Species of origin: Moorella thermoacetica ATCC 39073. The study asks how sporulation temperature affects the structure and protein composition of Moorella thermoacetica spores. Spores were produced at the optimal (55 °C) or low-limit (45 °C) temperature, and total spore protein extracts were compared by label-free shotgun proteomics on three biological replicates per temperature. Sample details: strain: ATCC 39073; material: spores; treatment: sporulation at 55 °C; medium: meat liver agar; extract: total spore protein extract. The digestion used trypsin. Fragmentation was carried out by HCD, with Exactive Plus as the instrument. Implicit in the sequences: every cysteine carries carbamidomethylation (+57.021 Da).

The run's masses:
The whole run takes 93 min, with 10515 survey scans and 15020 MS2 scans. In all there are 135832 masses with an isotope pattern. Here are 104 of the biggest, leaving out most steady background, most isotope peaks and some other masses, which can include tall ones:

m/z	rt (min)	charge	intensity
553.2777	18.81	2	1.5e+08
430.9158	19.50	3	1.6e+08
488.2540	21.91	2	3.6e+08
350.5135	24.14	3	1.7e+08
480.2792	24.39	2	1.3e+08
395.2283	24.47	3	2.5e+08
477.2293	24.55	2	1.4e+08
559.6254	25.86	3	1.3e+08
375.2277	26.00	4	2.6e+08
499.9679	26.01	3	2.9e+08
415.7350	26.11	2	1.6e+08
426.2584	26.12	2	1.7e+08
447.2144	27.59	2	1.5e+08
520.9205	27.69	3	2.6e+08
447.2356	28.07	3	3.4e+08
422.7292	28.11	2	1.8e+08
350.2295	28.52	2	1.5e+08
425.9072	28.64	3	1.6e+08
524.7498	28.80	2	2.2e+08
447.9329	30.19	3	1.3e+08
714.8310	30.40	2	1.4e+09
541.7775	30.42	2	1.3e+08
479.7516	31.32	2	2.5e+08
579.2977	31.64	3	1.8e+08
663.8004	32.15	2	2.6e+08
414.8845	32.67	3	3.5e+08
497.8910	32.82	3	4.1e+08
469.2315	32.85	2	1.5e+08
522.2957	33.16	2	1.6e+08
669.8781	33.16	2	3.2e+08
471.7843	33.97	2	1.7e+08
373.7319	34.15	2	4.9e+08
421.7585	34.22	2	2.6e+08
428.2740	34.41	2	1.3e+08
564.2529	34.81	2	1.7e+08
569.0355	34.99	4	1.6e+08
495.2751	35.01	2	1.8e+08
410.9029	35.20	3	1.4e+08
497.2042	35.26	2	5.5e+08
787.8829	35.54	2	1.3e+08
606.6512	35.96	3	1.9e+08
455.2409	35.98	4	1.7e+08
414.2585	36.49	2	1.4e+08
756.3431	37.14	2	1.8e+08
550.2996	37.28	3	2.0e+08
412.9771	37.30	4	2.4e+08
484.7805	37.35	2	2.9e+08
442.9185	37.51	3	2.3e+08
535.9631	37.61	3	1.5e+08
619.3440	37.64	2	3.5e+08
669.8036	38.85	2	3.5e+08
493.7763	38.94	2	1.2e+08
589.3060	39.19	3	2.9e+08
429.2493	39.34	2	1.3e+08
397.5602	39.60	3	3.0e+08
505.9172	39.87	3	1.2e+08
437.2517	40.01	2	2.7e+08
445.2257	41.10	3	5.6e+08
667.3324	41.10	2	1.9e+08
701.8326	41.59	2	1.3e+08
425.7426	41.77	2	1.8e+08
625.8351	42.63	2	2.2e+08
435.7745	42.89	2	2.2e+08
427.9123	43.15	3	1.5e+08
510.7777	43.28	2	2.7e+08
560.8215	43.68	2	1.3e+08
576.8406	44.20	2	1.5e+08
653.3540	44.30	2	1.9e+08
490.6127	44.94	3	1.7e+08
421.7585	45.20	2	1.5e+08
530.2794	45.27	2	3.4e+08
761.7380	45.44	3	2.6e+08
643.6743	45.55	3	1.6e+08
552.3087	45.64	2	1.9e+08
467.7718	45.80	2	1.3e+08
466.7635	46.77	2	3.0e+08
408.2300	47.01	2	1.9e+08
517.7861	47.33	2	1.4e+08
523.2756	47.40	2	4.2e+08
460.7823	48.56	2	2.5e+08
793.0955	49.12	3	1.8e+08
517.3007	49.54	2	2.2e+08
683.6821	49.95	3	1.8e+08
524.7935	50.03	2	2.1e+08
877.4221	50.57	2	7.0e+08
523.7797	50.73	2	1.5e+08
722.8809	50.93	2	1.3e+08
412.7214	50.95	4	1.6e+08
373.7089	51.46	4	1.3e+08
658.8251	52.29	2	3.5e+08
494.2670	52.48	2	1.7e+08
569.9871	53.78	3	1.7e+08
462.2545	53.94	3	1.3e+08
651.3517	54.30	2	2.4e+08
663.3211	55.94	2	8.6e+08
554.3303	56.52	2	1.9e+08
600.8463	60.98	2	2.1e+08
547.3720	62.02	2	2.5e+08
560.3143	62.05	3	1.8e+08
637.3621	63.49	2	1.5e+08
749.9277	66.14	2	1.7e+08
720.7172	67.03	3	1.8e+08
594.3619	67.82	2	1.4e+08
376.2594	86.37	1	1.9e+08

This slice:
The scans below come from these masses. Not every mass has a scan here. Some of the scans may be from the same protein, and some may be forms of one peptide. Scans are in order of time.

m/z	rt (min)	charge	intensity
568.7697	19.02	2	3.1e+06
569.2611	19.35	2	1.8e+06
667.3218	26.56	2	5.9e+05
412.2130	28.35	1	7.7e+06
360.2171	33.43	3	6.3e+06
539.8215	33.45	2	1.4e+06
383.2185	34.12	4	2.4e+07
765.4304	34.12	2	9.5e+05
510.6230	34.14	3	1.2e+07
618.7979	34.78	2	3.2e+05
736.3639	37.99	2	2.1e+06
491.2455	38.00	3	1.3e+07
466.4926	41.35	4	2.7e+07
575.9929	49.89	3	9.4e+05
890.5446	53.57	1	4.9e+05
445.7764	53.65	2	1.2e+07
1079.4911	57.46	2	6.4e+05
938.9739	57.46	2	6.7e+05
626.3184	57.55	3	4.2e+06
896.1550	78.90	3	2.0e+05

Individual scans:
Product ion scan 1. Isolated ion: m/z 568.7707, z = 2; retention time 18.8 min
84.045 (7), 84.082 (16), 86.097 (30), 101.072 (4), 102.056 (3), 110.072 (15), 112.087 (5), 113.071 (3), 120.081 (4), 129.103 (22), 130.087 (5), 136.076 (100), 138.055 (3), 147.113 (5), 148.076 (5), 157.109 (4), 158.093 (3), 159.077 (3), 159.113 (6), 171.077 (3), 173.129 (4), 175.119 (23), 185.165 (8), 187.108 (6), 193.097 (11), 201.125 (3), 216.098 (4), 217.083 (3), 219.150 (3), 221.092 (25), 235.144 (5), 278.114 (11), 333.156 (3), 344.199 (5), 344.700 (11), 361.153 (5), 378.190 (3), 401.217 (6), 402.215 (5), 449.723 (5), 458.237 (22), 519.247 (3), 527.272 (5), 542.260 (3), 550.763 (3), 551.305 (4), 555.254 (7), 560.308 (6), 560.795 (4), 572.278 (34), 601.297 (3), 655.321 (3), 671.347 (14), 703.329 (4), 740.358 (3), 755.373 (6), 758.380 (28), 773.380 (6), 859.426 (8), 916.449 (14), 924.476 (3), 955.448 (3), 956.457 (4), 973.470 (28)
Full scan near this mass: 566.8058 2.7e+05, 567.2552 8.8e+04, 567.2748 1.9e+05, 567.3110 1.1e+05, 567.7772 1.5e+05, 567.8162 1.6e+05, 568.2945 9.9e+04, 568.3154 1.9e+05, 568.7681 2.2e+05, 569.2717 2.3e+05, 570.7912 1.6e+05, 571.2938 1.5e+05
Sequence: YGGTSVNGPER, 99%
Assigned peaks: 136.076 Imm-Y, 572.278 y5+, 758.380 y7+, 973.470 y10+, 221.092 b2+, 175.119 y1+, 458.237 y4+, 916.449 y9+, 671.347 y6+, 193.097 a2+, 278.114 b3+, 859.426 y8+, 84.045 Imm-E-H2O, 555.254 y5-NH3+, 401.217 y3+, 159.113 int(SV-CO), 187.108 int(SV), 449.723 y9-H2O++, 112.087 Imm-R-NH3, 361.153 b4-H2O+, 216.098 int(GGT), 157.109 y1-H2O+, 102.056 Imm-E, 158.093 y1-NH3+, 159.077 int(GT)

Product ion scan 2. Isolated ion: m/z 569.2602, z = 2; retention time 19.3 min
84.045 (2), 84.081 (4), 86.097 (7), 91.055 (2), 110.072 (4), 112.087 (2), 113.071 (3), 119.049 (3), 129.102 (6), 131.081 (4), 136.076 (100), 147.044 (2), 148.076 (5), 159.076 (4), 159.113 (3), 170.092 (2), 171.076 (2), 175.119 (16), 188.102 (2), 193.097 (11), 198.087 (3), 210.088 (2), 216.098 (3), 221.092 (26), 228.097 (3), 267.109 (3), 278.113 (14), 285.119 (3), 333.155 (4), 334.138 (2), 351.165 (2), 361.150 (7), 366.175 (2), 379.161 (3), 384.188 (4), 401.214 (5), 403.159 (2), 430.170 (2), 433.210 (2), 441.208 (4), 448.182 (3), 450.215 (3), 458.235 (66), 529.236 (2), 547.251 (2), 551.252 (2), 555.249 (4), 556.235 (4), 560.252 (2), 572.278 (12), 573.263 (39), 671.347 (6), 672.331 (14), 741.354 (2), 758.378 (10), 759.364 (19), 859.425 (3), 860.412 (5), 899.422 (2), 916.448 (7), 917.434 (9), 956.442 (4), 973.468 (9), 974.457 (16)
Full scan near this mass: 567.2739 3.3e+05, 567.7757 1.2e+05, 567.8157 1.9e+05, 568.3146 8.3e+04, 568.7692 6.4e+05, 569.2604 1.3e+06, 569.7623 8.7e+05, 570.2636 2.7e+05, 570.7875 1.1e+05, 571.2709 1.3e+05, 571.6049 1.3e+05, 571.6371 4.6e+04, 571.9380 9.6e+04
Against scan 1, the neutral mass is about 0.98 Da heavier. Recurring here: scan 1's b2+, b3+, y1+, y3+ and y4+. Moved by the same mass: that scan's y5+ to 573.263, y6+ to 672.331, y7+ to 759.364, y8+ to 860.412, y9+ to 917.434.
Sequence: YGGTSVN(deam)GPER, 99%
Assigned peaks: 136.076 Imm-Y, 458.235 y4+, 573.263 y5+, 221.092 b2+, 759.364 y7+, 974.457 y10+, 175.119 y1+, 672.331 y6+, 278.113 b3+, 193.097 a2+, 917.434 y9+, 361.150 b4-H2O+, 860.412 y8+, 401.214 y3+, 555.249 y5-H2O+, 441.208 y4-NH3+, 159.076 int(GT), 384.188 y3-NH3+, 956.442 y10-H2O+, 556.235 y5-NH3+, 131.081 int(GT-CO), 216.098 int(GGT), 450.215 y9-H2O++, 379.161 b4+, 448.182 b5-H2O+, 198.087 int(GGT-H2O), 351.165 a4+, 560.252 p-H2O++, 899.422 y9-H2O+, 547.251 b6-H2O+, 112.087 Imm-R-NH3, 741.354 y7-H2O+, 84.045 Imm-E-H2O

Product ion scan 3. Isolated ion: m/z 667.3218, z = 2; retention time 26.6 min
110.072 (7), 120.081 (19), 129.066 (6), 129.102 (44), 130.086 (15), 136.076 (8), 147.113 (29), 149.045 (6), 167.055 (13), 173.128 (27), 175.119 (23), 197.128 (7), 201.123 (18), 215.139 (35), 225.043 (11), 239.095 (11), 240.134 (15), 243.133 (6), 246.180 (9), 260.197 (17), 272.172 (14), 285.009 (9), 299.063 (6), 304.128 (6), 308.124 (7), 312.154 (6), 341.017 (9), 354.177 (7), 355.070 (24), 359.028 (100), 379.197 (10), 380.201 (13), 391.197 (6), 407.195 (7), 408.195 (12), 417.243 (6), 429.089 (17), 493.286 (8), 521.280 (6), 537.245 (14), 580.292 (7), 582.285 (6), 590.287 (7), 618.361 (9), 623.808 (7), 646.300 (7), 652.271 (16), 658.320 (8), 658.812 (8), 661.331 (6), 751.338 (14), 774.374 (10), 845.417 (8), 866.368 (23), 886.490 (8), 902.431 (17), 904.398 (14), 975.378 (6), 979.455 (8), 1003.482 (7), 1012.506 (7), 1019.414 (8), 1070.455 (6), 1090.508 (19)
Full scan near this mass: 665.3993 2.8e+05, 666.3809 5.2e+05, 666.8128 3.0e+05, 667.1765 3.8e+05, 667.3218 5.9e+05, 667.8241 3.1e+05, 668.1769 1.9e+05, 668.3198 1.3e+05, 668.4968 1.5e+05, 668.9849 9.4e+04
Sequence: SSFNDHEGTLVK, 99%
Assigned peaks: 129.102 y1-H2O+, 147.113 y1+, 120.081 Imm-F, 130.086 y1-NH3+, 246.180 y2+, 658.320 p-H2O++, 658.812 p-NH3++, 110.072 Imm-H, 623.808 y11++, 580.292 y10++, 1012.506 y9+, 975.378 b9+, 1070.455 b10-H2O+, 304.128 b3-H2O+

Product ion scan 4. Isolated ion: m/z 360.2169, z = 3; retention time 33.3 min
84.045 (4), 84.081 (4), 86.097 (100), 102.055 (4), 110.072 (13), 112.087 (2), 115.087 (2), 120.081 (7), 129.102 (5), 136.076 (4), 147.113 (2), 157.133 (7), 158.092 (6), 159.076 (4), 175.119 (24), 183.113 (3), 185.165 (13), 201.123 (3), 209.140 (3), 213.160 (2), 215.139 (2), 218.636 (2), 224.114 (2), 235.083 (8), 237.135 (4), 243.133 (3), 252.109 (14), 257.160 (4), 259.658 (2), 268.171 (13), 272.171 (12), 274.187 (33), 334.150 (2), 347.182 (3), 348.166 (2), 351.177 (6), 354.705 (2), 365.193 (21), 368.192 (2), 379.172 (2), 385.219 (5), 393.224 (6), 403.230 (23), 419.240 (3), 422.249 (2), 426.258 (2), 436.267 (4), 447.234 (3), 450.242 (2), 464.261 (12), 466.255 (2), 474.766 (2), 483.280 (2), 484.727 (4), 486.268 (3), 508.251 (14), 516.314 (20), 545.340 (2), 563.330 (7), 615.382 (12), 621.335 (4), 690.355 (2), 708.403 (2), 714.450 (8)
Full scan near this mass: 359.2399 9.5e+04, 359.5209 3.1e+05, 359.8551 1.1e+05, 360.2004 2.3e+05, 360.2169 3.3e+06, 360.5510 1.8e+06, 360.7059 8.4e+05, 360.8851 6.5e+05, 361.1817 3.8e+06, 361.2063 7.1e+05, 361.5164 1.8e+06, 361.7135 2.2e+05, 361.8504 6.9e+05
Sequence: LNHVVLEVR, 99%
Assigned peaks: 86.097 Imm-L/I, 274.187 y2+, 175.119 y1+, 403.230 y3+, 365.193 b3+, 516.314 y4+, 252.109 int(NH), 110.072 Imm-H, 185.165 int(VL-CO), 615.382 y5+, 464.261 b4+, 714.450 y6+, 563.330 b5+, 351.177 int(NHV), 158.092 y1-NH3+, 385.219 y3-H2O+, 257.160 y2-NH3+, 102.055 Imm-E, 436.267 a4+, 84.045 Imm-E-H2O, 237.135 int(HV), 447.234 b4-NH3+, 243.133 int(LE), 209.140 int(HV-CO), 347.182 b3-H2O+, 215.139 int(LE-CO), 112.087 Imm-R-NH3, 213.160 int(VL), 426.258 y7++, 348.166 b3-NH3+, 483.280 y8++, 474.766 y8-NH3++, 224.114 int(NH-CO)

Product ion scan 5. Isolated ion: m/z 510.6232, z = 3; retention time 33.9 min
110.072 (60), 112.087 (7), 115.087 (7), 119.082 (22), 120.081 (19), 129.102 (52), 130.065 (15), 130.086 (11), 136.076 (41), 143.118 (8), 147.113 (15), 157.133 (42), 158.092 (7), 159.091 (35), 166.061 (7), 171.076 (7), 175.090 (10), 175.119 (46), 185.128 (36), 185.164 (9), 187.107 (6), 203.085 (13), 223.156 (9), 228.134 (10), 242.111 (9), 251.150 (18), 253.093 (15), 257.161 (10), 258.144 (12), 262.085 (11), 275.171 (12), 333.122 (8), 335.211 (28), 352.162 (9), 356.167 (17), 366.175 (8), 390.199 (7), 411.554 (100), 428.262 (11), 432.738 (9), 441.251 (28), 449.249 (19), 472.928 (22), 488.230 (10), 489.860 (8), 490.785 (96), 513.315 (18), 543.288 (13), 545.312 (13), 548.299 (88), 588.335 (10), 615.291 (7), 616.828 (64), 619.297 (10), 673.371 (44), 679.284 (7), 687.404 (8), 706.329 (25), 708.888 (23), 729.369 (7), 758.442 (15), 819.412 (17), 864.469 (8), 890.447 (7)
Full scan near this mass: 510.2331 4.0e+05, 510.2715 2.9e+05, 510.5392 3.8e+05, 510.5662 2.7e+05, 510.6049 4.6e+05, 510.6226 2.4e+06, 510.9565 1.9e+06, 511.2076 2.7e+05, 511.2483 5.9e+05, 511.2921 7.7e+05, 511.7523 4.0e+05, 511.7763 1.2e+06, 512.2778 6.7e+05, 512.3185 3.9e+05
Sequence: IALHDVPDRPGIAR, 99%
Assigned peaks: 411.554 y11+++, 490.785 y9++, 548.299 y10++, 616.828 y11++, 110.072 Imm-H, 175.119 y1+, 673.371 y12++, 157.133 a2+, 185.128 b2+, 441.251 y8++, 335.211 y6++, 708.888 y13++, 472.928 y13+++, 449.249 y12+++, 251.150 int(LH), 513.315 y5+, 253.093 int(HD), 257.161 y5++, 223.156 int(LH-CO), 352.162 int(HDV), 432.738 y8-NH3++, 864.469 y8-NH3+, 366.175 int(LHD), 158.092 y1-NH3+, 112.087 Imm-R-NH3

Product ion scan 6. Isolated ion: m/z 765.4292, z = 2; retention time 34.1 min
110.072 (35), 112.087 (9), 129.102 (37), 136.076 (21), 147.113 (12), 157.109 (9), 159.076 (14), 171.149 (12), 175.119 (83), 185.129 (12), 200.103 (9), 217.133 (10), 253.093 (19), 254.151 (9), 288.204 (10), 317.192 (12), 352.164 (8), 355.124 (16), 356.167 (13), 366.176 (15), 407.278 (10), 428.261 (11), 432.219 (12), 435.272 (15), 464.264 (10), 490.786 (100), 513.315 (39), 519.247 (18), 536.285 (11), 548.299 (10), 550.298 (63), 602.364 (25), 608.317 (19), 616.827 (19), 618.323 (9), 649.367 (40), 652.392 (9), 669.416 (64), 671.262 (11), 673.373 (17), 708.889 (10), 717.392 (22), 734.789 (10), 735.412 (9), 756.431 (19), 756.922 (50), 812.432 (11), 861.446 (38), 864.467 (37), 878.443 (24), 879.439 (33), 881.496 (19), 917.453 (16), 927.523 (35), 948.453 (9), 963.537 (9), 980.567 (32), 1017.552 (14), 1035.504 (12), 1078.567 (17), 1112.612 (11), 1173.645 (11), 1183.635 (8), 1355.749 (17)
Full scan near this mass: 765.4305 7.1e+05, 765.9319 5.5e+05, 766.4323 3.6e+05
Same neutral mass as scan 5, in a different charge state and at about the same time. The peaks in common include that scan's b2+, y1+, y5+, y9++, y10++, y11++, y12++ and y13++.
Sequence: IALHDVPDRPGIAR, 99%
Assigned peaks: 490.786 y9++, 175.119 y1+, 669.416 y6+, 550.298 b5+, 756.922 p-NH3++, 649.367 b6+, 513.315 y5+, 861.446 b8+, 864.467 y8-NH3+, 110.072 Imm-H, 980.567 y9+, 608.317 y11-NH3++, 253.093 int(HD), 881.496 y8+, 616.827 y11++, 756.431 p-H2O++, 673.373 y12++, 1355.749 b13+, 1078.567 y10-NH3+, 366.176 int(LHD), 435.272 b4+, 1017.552 b9+, 185.129 b2+, 548.299 y10++, 708.889 y13++, 407.278 a4+, 652.392 y6-NH3+, 157.109 y1-H2O+, 963.537 y9-NH3+, 112.087 Imm-R-NH3, 352.164 int(HDV)

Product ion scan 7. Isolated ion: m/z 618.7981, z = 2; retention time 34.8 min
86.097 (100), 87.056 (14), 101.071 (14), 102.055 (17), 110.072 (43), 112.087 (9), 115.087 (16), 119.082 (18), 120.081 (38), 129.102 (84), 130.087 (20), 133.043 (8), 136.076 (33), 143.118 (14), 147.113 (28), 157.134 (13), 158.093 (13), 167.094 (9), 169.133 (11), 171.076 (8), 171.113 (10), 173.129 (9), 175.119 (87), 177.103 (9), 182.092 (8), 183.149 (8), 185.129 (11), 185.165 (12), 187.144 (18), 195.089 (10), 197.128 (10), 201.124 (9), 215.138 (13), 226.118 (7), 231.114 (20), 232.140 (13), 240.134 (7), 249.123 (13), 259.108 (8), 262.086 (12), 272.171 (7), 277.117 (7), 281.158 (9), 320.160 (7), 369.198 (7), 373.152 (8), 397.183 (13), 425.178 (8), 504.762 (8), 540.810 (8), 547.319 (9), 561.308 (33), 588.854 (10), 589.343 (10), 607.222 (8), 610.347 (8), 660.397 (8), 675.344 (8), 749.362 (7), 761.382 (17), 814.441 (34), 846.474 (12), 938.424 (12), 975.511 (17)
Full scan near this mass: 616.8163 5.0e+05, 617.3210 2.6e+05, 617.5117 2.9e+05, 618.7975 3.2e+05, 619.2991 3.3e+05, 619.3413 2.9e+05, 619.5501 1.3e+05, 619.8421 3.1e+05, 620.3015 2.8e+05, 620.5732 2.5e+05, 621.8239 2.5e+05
Sequence: TCEGEITTLGR, 99%
Assigned peaks: 86.097 Imm-L/I, 175.119 y1+, 102.055 Imm-E, 975.511 y9+, 158.093 y1-NH3+, 232.140 y2+, 262.086 b2+, 846.474 y8+, 112.087 Imm-R-NH3, 547.319 y5+, 133.043 Imm-C(cam), 660.397 y6+

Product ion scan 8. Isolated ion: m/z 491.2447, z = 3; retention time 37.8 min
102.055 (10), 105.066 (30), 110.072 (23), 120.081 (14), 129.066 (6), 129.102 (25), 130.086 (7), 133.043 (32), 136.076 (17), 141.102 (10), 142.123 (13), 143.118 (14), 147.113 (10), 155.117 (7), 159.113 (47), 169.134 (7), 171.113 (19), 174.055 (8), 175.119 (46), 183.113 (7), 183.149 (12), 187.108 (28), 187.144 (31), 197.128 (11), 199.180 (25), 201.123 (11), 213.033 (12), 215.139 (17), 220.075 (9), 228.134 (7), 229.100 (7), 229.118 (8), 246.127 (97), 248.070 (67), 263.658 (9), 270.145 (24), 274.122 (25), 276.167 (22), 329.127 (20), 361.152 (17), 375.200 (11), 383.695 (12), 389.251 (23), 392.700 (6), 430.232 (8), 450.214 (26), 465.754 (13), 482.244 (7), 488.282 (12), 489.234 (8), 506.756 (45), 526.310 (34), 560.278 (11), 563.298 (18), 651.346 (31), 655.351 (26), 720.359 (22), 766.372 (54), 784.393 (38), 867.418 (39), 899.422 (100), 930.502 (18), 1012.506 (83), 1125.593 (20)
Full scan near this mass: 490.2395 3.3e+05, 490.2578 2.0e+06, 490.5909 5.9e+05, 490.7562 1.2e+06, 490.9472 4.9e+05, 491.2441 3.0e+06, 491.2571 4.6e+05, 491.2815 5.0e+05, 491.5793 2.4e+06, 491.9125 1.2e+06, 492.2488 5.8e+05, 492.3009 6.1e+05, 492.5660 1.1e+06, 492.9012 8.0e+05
Sequence: VSCIIDEEHLTR, 99%
Assigned peaks: 899.422 y7+, 246.127 int(CI-CO), 1012.506 y8+, 248.070 int(SC), 159.113 a2+, 175.119 y1+, 506.756 y8++, 784.393 y6+, 526.310 y4+, 133.043 Imm-C(cam), 187.144 int(LT-CO), 187.108 b2+, 450.214 y7++, 655.351 y5+, 274.122 int(CI), 389.251 y3+, 110.072 Imm-H, 276.167 y2+, 1125.593 y9+, 329.127 b3-H2O+, 563.298 y9++, 215.139 int(LT), 361.152 int(SCI), 383.695 y6-H2O++, 197.128 int(LT-H2O), 201.123 int(ID-CO), 102.055 Imm-E, 263.658 y4++, 220.075 int(SC-CO), 229.118 int(ID), 392.700 y6++

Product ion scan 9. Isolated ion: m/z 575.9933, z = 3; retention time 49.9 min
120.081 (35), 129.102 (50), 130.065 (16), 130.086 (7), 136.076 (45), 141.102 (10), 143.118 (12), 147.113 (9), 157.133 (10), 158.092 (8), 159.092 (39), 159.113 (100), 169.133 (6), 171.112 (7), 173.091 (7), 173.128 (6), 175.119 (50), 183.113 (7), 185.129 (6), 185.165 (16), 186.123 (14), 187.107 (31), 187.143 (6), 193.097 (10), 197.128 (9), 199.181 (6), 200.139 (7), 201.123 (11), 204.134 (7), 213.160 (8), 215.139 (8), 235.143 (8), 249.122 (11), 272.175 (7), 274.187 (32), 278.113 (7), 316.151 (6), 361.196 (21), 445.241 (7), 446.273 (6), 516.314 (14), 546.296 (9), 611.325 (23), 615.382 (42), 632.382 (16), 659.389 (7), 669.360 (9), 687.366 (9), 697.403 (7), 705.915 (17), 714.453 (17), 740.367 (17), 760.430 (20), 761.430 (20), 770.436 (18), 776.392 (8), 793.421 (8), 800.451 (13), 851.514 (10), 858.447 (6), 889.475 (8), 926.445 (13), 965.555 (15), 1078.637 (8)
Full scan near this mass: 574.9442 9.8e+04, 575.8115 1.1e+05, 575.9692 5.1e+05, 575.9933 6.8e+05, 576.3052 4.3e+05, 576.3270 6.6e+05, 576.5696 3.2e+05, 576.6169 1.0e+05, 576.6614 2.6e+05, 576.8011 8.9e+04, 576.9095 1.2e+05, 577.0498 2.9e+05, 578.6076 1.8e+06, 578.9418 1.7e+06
Against scan 4, this peptide measures about 647.33 Da heavier. The peaks in common include scan 4's y1+, y2+, y4+, y5+ and y6+.
Sequence: SVEFGKLNHVVLEVR, 99%
Assigned peaks: 159.113 a2+, 175.119 y1+, 615.382 y5+, 120.081 Imm-F, 274.187 y2+, 187.107 b2+, 770.436 y13++, 714.453 y6+, 705.915 y12++, 632.382 y11++, 185.165 int(VL-CO), 965.555 y8+, 516.314 y4+, 851.514 y7+, 213.160 int(VL), 1078.637 y9+, 158.092 y1-NH3+, 697.403 y12-NH3++, 316.151 b3+, 858.447 b8-NH3+
Probable co-eluting peptide: KGTADLTLWEGEIHR [z=3] - 186.123 b2+, 611.325 y5+, 687.366 b7+, 740.367 y6+, 800.451 b8+, 926.445 y7+

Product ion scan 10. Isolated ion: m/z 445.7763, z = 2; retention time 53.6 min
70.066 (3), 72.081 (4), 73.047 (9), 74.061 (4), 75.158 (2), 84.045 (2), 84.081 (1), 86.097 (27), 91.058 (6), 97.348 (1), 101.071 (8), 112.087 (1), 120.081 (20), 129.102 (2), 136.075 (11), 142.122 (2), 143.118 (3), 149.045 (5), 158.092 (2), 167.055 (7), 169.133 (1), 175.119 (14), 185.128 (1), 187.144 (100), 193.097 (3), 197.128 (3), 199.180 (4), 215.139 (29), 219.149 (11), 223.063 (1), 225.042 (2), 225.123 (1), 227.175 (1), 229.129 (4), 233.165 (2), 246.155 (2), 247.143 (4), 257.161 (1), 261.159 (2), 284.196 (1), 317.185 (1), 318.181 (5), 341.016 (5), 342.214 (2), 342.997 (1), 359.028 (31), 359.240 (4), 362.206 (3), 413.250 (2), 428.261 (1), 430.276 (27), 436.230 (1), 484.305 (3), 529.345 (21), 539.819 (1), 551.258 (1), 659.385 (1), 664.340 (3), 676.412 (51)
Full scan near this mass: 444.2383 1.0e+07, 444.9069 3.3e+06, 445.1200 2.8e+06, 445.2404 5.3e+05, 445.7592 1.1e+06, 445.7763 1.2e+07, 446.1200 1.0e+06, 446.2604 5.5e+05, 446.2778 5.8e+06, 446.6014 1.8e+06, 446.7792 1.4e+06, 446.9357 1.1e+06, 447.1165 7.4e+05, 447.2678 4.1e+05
Sequence: TLFVALAR, 99%
Assigned peaks: 187.144 a2+, 676.412 y6+, 215.139 b2+, 430.276 y4+, 86.097 Imm-L/I, 529.345 y5+, 120.081 Imm-F, 175.119 y1+, 219.149 int(FV-CO), 318.181 int(FVA), 74.061 a1+, 359.240 y3+, 247.143 int(FV), 72.081 Imm-V, 229.129 y2-NH3+, 362.206 b3+, 197.128 b2-H2O+, 233.165 int(LF-CO), 246.155 y2+, 413.250 y4-NH3+, 342.214 y3-NH3+, 158.092 y1-NH3+, 261.159 int(LF), 284.196 int(VAL), 659.385 y6-NH3+, 185.128 int(AL), 112.087 Imm-R-NH3

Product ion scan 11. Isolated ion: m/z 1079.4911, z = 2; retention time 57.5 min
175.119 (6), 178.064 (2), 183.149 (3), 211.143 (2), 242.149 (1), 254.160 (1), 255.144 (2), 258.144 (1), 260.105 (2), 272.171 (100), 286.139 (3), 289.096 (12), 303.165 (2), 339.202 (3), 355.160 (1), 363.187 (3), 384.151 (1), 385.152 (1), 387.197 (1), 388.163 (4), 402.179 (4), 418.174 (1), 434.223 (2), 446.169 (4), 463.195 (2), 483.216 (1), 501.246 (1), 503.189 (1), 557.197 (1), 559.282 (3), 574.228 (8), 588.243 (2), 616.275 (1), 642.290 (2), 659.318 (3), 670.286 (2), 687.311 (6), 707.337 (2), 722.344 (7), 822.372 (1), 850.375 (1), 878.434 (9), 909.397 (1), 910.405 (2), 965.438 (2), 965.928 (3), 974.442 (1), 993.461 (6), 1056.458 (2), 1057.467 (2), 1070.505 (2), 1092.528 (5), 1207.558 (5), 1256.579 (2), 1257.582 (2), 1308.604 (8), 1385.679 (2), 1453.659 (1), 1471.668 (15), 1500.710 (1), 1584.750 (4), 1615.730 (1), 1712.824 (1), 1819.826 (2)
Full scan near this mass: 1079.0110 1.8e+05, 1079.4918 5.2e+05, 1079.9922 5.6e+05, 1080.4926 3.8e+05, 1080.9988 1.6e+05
Sequence: ADVCQIYTDVDGVYTADPR, 99%
Assigned peaks: 272.171 y2+, 1471.668 y13+, 289.096 int(CQ), 878.434 y8+, 1308.604 y12+, 574.228 b5+, 722.344 y6+, 175.119 y1+, 993.461 y9+, 687.311 b6+, 1207.558 y11+, 1092.528 y10+, 402.179 int(CQI), 1584.750 y14+, 388.163 int(VCQ), 446.169 b4+, 286.139 b3+, 559.282 y5+, 659.318 a6+, 260.105 int(VC), 255.144 y2-NH3+, 670.286 b6-NH3+, 501.246 int(VCQI), 242.149 int(QI), 254.160 y2-H2O+, 418.174 a4+, 503.189 int(DVCQ), 1453.659 y13-H2O+, 557.197 b5-NH3+, 258.144 a3+, 387.197 y3+, 850.375 b7+

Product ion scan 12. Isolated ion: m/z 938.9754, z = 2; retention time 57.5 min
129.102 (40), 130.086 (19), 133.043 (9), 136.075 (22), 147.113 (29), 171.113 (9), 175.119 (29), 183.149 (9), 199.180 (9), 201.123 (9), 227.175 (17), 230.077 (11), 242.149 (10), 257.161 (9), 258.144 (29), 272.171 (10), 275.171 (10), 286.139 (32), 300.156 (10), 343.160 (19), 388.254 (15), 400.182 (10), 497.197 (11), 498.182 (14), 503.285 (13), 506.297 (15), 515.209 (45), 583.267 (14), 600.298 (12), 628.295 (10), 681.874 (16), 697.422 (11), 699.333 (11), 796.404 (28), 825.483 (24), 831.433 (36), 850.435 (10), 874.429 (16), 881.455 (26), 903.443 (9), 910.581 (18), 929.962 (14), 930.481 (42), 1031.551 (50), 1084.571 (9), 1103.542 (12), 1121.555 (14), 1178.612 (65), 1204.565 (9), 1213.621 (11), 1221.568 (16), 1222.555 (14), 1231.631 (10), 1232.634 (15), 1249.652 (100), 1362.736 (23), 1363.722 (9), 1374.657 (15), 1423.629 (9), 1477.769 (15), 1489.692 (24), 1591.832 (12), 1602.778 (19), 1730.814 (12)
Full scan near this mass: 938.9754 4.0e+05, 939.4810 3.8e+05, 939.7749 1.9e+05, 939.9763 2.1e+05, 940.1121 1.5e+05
Sequence: DGINDIAFTVGRDDLQK, 99%
Assigned peaks: 1249.652 y11+, 1178.612 y10+, 1031.551 y9+, 515.209 b5+, 129.102 y1-H2O+, 831.433 y7+, 286.139 b3+, 258.144 a3+, 147.113 y1+, 796.404 y14++, 881.455 y16++, 1489.692 b14+, 1362.736 y12+, 1602.778 b15+, 130.086 y1-NH3+, 343.160 int(IND), 681.874 y12++, 1477.769 y13+, 1374.657 b13+, 1232.634 y11-NH3+, 388.254 y3+, 929.962 p-H2O++, 498.182 b5-NH3+, 503.285 y4+, 1103.542 b11+, 1730.814 b16+, 600.298 y5-H2O+, 699.333 b7+, 497.197 b5-H2O+, 230.077 int(ND), 400.182 b4+, 1231.631 y11-H2O+, 628.295 b6+, 300.156 int(DIA), 242.149 int(LQ), 275.171 y2+, 171.113 int(GI), 201.123 int(TV), 257.161 y2-H2O+

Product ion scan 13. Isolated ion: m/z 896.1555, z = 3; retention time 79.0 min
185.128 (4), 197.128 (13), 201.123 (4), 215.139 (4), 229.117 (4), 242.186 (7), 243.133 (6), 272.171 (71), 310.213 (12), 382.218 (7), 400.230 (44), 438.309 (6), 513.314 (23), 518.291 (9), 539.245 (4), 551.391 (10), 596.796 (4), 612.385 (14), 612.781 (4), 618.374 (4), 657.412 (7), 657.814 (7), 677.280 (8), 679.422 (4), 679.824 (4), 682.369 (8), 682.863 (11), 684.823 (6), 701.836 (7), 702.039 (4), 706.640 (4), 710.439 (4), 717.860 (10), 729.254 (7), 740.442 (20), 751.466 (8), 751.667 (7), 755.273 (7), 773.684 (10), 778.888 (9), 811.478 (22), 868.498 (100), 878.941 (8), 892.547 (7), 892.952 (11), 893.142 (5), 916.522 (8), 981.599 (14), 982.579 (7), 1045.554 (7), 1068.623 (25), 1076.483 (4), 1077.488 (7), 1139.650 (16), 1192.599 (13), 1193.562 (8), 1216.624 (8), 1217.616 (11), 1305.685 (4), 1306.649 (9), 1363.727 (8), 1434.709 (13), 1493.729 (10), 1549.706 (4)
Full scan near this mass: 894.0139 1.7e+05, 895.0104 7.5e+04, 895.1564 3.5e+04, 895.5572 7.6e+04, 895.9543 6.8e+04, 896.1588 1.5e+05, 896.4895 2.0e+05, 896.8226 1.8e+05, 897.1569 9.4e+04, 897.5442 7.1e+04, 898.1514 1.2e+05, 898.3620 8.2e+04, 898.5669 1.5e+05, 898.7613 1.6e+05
Sequence: KLPVISYDEM(ox)LELASLGAQVLQPR, 99%
Assigned peaks: 868.498 y8+, 272.171 y2+, 400.230 y3+, 1068.623 y10+, 513.314 y4+, 811.478 y7+, 740.442 y6+, 1139.650 y11+, 612.385 y5+, 981.599 y9+, 1434.709 b12+, 197.128 int(PV), 1192.599 b10+, 310.213 int(LPV), 551.391 b5+, 717.860 b12++, 916.522 b8+, 1045.554 b9+, 382.218 y3-H2O+, 242.186 b2+, 243.133 int(LE), 438.309 b4+, 1305.685 b11+, 201.123 int(IS), 215.139 int(LE-CO), 185.128 int(LA), 596.796 b10++

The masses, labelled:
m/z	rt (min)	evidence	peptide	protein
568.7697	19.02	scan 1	YGGTSVNGPER	Aspartokinase (Q2RIX2)
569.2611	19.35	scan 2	YGGTSVN(deam)GPER	Aspartokinase (Q2RIX2)
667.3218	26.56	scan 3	SSFNDHEGTLVK	Aspartokinase (Q2RIX2)
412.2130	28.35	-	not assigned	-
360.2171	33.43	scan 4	LNHVVLEVR	Aspartokinase (Q2RIX2)
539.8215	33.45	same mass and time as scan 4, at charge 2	LNHVVLEVR	Aspartokinase (Q2RIX2)
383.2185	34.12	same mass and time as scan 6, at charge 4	IALHDVPDRPGIAR	Aspartokinase (Q2RIX2)
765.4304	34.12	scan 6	IALHDVPDRPGIAR	Aspartokinase (Q2RIX2)
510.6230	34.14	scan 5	IALHDVPDRPGIAR	Aspartokinase (Q2RIX2)
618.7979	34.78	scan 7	TCEGEITTLGR	Aspartokinase (Q2RIX2)
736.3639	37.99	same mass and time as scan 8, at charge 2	VSCIIDEEHLTR	Aspartokinase (Q2RIX2)
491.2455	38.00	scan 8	VSCIIDEEHLTR	Aspartokinase (Q2RIX2)
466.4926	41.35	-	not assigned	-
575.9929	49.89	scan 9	SVEFGKLNHVVLEVR	Aspartokinase (Q2RIX2)
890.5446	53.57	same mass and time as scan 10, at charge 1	TLFVALAR	Aspartokinase (Q2RIX2)
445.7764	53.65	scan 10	TLFVALAR	Aspartokinase (Q2RIX2)
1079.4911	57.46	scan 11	ADVCQIYTDVDGVYTADPR	Aspartokinase (Q2RIX2)
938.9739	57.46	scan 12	DGINDIAFTVGRDDLQK	Aspartokinase (Q2RIX2)
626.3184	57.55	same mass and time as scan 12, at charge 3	DGINDIAFTVGRDDLQK	Aspartokinase (Q2RIX2)
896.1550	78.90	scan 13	KLPVISYDEM(ox)LELASLGAQVLQPR	Aspartokinase (Q2RIX2)

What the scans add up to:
- Scans 1, 2, 3, 4, 5, 6, 7, 8, 9, 10, 11, 12 and 13: 11 peptides of Aspartokinase (Moth_1304, Q2RIX2). These scans cover residues 8-18, 140-150, 166-184, 191-241, 264-285, 300-316 and 380-391 of its 405 residues.